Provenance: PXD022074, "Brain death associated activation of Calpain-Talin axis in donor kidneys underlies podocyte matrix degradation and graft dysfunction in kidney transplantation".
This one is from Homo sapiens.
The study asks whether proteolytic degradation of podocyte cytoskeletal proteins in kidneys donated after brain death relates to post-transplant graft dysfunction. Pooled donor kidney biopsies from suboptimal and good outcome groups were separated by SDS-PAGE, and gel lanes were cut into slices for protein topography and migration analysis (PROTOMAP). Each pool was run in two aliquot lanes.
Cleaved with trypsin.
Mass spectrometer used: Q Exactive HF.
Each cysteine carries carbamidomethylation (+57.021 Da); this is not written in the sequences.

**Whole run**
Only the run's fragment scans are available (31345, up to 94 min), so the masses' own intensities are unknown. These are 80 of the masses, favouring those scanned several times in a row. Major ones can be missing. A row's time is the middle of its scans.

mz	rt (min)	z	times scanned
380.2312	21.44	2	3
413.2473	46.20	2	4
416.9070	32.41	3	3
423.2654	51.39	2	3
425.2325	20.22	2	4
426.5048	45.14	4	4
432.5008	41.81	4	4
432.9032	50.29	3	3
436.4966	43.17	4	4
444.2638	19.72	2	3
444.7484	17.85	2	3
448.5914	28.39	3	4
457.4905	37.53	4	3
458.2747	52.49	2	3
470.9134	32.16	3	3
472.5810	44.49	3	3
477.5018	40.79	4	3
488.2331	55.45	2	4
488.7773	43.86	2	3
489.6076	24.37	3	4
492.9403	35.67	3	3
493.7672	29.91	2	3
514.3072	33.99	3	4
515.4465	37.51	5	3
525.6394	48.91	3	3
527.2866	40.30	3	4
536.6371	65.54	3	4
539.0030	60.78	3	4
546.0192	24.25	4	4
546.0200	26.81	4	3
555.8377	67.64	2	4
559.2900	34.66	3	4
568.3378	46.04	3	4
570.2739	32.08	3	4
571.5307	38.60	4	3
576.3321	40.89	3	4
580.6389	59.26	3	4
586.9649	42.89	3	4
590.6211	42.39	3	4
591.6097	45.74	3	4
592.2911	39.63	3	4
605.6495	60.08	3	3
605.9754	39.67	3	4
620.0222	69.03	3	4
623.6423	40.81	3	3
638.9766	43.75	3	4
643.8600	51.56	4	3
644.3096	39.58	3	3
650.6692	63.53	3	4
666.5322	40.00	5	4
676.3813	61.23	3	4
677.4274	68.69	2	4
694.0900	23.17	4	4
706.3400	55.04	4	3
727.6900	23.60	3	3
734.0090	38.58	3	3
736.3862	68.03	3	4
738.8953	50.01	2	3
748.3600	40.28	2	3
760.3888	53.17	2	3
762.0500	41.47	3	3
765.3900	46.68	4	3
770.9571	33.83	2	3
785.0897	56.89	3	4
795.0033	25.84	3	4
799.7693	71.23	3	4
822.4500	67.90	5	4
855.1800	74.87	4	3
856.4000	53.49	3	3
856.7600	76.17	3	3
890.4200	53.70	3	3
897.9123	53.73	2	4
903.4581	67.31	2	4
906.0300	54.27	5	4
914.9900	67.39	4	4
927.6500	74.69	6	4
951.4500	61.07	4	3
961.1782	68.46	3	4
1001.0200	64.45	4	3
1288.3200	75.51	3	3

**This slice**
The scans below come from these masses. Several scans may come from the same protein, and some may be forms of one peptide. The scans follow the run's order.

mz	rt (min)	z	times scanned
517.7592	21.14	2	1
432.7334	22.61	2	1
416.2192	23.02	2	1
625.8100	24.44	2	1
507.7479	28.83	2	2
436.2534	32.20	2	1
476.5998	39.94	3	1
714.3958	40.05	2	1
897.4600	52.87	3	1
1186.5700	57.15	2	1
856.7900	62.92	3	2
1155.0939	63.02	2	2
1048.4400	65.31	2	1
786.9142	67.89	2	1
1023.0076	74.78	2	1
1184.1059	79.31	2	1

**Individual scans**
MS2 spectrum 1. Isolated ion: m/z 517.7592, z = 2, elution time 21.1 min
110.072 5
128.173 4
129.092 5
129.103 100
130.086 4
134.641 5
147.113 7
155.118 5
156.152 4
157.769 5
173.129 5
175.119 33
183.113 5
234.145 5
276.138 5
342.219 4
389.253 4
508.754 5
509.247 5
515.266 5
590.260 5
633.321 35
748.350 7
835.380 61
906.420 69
Call: KASDSELER, 99%
Protein: Plectin (PLEC, Q15149)
Marked peaks:
y8	906.420
y7	835.380
y5	633.321
y1	175.119
y6	748.350
precursor-H2O(2+)	508.754
b2-NH3	183.113
precursor-NH3(2+)	509.247

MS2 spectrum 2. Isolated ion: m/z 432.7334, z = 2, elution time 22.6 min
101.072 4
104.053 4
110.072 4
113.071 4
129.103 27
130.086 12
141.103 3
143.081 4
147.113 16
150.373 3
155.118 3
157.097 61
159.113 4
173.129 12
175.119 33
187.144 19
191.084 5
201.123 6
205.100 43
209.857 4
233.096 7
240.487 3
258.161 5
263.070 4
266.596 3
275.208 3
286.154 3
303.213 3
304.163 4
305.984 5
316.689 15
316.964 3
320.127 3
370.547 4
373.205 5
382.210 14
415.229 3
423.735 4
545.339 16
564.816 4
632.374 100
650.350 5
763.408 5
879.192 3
Call: TMSIKER, 98%
Protein: Supervillin (SVIL, O95425)
Marked peaks:
y5	632.374
a2	205.100
y1	175.119
y4	545.339
y5(2+)	316.689
y6(2+)	382.210
internal SI-CO	173.129
b2	233.096
internal SI	201.123
y6-H2O(2+)	373.205
y6	763.408
y2	304.163
precursor-H2O(2+)	423.735
imm M	104.053
y2-H2O	286.154
y3-NH3	415.229
b3	320.127

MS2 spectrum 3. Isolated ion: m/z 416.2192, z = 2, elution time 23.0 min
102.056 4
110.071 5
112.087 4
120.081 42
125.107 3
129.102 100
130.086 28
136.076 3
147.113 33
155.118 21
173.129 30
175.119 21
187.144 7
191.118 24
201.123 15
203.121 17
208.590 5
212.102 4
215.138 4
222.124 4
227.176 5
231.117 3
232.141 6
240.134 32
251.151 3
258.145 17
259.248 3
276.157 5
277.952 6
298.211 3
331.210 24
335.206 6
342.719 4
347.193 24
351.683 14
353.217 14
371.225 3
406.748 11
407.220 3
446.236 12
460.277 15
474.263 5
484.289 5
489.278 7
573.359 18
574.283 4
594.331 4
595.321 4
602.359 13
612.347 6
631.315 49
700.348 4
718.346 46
Call: LSGQDVGR, 99%
Protein: 2-oxoadipate dehydrogenase complex component E1 (DHTKD1, Q96HY7)
Marked peaks:
y6	631.315
y7	718.346
b3-H2O	240.134
a2	173.129
y3	331.210
y1	175.119
b3	258.145
b2	201.123
y4	446.236
y2	232.141
imm R-NH3	112.087

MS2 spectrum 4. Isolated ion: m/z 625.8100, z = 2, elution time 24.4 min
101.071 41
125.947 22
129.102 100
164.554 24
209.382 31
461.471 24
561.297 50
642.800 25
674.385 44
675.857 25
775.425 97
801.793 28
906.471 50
Call: ESQMTIEERK, 90%
Protein: Supervillin (SVIL, O95425)
Marked peaks:
y1-H2O	129.102
y6	775.425
y7	906.471
y4	561.297
y5	674.385
imm Q	101.071

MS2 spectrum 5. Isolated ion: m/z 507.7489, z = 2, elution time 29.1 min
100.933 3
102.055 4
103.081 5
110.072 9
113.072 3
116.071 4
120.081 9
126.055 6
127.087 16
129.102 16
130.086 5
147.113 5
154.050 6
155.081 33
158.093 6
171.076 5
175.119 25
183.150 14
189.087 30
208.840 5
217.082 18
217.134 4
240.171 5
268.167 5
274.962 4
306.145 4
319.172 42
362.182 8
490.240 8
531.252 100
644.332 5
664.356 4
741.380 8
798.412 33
Call: SEGPLPDSGR, 99%
Protein: Angiotensin-converting enzyme (ACE, P12821)
Marked peaks:
y5	531.252
y3	319.172
y8	798.412
internal GP	155.081
a2	189.087
y1	175.119
b2	217.082
internal GP-CO	127.087
y7	741.380
y1-NH3	158.093
y6	644.332
internal GPL	268.167
imm E	102.055

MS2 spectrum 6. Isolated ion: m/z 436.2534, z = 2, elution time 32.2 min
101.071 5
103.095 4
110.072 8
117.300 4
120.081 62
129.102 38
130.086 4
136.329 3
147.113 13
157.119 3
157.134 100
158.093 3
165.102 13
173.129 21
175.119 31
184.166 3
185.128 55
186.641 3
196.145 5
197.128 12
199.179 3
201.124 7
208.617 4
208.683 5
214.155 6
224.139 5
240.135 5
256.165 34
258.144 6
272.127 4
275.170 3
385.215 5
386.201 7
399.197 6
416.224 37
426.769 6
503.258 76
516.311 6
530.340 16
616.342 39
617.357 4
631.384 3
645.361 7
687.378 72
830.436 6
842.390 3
Call: ALAISPSGR, 99%
Protein: WD repeat-containing protein 81 (WDR81, Q562E7)
Marked peaks:
a2	157.134
y5	503.258
y7	687.378
b2	185.128
y6	616.342
y4	416.224
b3	256.165
y1	175.119
internal IS-CO	173.129
internal IS	201.124
y4-NH3	399.197
y4(2+)	208.617
y1-NH3	158.093

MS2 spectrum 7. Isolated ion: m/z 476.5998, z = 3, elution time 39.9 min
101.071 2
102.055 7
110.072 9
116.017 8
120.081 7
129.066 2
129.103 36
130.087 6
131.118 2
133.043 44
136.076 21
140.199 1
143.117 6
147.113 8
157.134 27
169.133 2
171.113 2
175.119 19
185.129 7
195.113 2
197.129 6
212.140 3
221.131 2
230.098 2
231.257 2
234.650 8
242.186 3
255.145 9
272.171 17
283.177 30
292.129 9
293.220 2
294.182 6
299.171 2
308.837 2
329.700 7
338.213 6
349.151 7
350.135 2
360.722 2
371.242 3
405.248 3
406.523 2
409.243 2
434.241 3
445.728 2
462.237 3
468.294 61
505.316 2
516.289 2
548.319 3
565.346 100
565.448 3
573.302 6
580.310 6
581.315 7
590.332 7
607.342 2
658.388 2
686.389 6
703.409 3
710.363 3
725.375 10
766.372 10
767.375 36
Call: LKYQGLCPPVPR, 98%
Protein: Angiotensin-converting enzyme (ACE, P12821)
Marked peaks:
y5	565.346
y4	468.294
imm C(cam)	133.043
y5(2+)	283.177
imm Y	136.076
y1	175.119
y2	272.171
y6	725.375
internal YQ	292.129
y2-NH3	255.145
y4(2+)	234.650
internal YQG	349.151
b5	590.332
internal PV	197.129
b5-NH3	573.302
internal PPV	294.182
internal GL-CO	143.117
b6-NH3	686.389
y5-NH3	548.319
b2	242.186
b3	405.248
y3	371.242
internal YQGL	462.237
b6	703.409
internal PV-CO	169.133
b4-NH3	516.289
internal GL	171.113
internal QGL	299.171
imm Q	101.071
internal PP	195.113

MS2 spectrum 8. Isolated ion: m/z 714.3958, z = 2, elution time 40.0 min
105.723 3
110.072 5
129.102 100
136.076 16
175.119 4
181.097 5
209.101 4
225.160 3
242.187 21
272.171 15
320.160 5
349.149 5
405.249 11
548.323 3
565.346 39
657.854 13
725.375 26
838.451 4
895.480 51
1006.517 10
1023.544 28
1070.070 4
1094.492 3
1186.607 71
Same neutral mass as scan 7, at another charge and at about the same time. The peaks in common include that scan's b2, b3, y1, y2, y5 and y6.
Call: LKYQGLCPPVPR, 99%
Protein: Angiotensin-converting enzyme (ACE, P12821)
Marked peaks:
y10	1186.607
y8	895.480
y5	565.346
y9	1023.544
y6	725.375
b2	242.187
imm Y	136.076
y2	272.171
y11(2+)	657.854
b3	405.249
y9-NH3	1006.517
internal YQG	349.149
y1	175.119
y7	838.451
y5-NH3	548.323
b2-NH3	225.160

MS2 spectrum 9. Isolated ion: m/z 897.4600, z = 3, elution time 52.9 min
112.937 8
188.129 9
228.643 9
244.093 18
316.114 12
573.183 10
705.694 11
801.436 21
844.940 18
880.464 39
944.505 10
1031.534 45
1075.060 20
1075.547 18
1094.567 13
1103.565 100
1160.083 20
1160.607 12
Call: AGDQLGSSSQASPGLLSFSVASASRPGR, 90%
Protein: WD repeat-containing protein 81 (WDR81, Q562E7)
Marked peaks:
y23(2+)	1103.565
y21(2+)	1031.534
y18(2+)	880.464
y8	801.436
y22(2+)	1075.060
y24(2+)	1160.083
b3	244.093
y23-H2O(2+)	1094.567
y19(2+)	944.505

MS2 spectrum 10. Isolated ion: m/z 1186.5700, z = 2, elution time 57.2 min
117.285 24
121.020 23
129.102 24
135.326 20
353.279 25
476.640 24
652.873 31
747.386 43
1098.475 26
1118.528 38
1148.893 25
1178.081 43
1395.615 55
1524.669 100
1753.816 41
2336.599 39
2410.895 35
Call: VFDGSITKENYNQEWWSLR, 60%
Protein: Angiotensin-converting enzyme (ACE, P12821), if the peptide is right
Marked peaks:
y11	1524.669
y5	747.386
y13	1753.816
y8	1118.528

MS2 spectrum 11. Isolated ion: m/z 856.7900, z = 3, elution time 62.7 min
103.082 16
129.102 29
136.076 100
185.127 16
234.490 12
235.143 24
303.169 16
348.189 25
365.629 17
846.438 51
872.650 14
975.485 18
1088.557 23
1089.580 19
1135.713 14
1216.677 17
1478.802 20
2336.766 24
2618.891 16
Call: LAYVWNNDIYVKIEPNLPSYR selected as M+1, 80% / LAYVWNN[Deamidated]DIYVKIEPNLPSYR, 5%
The 1 Da shift has two readings: isotope or deamidation.
Protein: Dipeptidyl peptidase 4 (DPP4, P27487)
Marked peaks (best match):
imm Y	136.076
y7	846.438
b3	348.189
y9	1088.557
y12	1478.802
y8	975.485
y10	1216.677
b2	185.127

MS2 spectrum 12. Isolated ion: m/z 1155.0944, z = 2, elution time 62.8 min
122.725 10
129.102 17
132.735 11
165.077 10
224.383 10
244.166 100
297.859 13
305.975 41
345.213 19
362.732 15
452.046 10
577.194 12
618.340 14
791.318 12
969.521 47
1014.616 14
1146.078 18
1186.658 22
Call: EGANPGFHEAIGDVLALSVSTPK, 90%
Protein: Angiotensin-converting enzyme (ACE, P12821)
Marked peaks:
y2	244.166
y19(2+)	969.521
y12	1186.658
y3	345.213
precursor-H2O(2+)	1146.078
y1-H2O	129.102
y6	618.340
y10	1014.616

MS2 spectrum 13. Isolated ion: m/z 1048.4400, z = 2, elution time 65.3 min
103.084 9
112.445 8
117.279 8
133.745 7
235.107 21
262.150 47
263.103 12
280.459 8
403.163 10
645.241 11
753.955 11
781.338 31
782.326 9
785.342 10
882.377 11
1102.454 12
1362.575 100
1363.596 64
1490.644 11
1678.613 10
Call: DFDLDGAPYGYTPFCDSR, 90%
Protein: UDP-glucose:glycoprotein glucosyltransferase 2 (UGGT2, Q9NYU1)
Marked peaks:
y11	1362.575
y2	262.150
y6	781.338
a2	235.107
b2	263.103
y9	1102.454
y13	1490.644
b6-H2O	645.241
y7	882.377

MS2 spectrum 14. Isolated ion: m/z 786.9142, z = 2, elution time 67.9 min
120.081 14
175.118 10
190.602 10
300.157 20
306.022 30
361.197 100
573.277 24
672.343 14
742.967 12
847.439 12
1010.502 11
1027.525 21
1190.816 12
Call: ADIFVQNLVPDWR, 99%
Protein: Solute carrier family 12 member 3 (SLC12A3, P55017)
Marked peaks:
y2	361.197
y4	573.277
y8	1027.525
b3	300.157
y5	672.343
imm F	120.081
y8-NH3	1010.502
y1	175.118

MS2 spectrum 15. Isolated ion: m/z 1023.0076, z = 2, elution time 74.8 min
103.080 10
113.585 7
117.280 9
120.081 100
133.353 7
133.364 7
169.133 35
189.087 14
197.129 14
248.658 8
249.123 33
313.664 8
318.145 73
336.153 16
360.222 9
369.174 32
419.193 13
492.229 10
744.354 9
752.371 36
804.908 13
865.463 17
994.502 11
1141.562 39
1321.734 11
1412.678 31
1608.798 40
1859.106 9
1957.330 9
Call: TSFTPVGDVFELNFMNVK, 99%
Protein: Dolichyl-diphosphooligosaccharide--protein glycosyltransferase subunit 2 (RPN2, P04844)
Marked peaks:
imm F	120.081
b3-H2O	318.145
y14	1608.798
y9	1141.562
y6	752.371
internal PV-CO	169.133
internal FT	249.123
internal PVGD	369.174
y12	1412.678
b3	336.153
b2	189.087
internal PV	197.129
y14(2+)	804.908
b4-H2O	419.193
y8	994.502
y3	360.222

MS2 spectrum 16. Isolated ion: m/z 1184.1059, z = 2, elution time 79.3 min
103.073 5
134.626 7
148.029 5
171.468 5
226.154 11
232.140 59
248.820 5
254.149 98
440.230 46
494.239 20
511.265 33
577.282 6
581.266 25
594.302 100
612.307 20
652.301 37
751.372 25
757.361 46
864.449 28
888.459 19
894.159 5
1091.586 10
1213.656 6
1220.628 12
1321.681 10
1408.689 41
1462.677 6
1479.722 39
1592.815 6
Call: [Delta:H(2)C(2)]-LNWATYLASTENIIVASFDGR, 90%
Protein: Dipeptidyl peptidase 4 (DPP4, P27487)
Marked peaks:
b5-H2O	594.302
b2	254.149
y2	232.140
b3	440.230
b6-H2O	757.361
y13	1408.689
y14	1479.722
y6	652.301
b4	511.265
y8	864.449
y5	581.266
y7	751.372
b5	612.307
y4	494.239
b7	888.459
y11	1220.628
a2	226.154
y10	1091.586
y12	1321.681
y15	1592.815

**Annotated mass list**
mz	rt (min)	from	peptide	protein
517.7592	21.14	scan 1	KASDSELER	PLEC
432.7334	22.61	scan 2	TMSIKER	SVIL
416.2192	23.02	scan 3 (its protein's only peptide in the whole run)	LSGQDVGR	DHTKD1 (rests on one peptide)
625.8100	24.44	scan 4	ESQMTIEERK	SVIL
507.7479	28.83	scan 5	SEGPLPDSGR	ACE
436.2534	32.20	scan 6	ALAISPSGR	WDR81
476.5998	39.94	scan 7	LKYQGLCPPVPR	ACE
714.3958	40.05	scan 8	LKYQGLCPPVPR	ACE
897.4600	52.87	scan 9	AGDQLGSSSQASPGLLSFSVASASRPGR	WDR81
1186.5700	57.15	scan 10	VFDGSITKENYNQEWWSLR (uncertain)	ACE, if the peptide is right
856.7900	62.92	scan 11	LAYVWNNDIYVKIEPNLPSYR selected as M+1 (uncertain)	DPP4
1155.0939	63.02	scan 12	EGANPGFHEAIGDVLALSVSTPK	ACE
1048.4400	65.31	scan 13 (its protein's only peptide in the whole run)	DFDLDGAPYGYTPFCDSR	UGGT2 (rests on one peptide)
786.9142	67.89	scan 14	ADIFVQNLVPDWR	SLC12A3
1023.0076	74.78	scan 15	TSFTPVGDVFELNFMNVK	RPN2
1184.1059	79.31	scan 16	[Delta:H(2)C(2)]-LNWATYLASTENIIVASFDGR	DPP4

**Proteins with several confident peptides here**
- Scans 2 and 4: 2 peptides of Supervillin (SVIL, O95425). These scans cover residues 1124-1130 and 1179-1188 of its 2214 residues.
- Scans 5, 7, 8 and 12: 3 peptides of Angiotensin-converting enzyme (ACE, P12821). These scans cover residues 1008-1030, 1095-1106 and 1233-1242 of its 1306 residues. Scan 10 may belong here too.
- Scans 6 and 9: 2 peptides of WD repeat-containing protein 81 (WDR81, Q562E7). These scans cover residues 675-702 and 1791-1799 of its 1941 residues.
- Scans 11 and 16: 2 peptides of Dipeptidyl peptidase 4 (DPP4, P27487). These scans cover residues 164-184 and 561-581 of its 766 residues.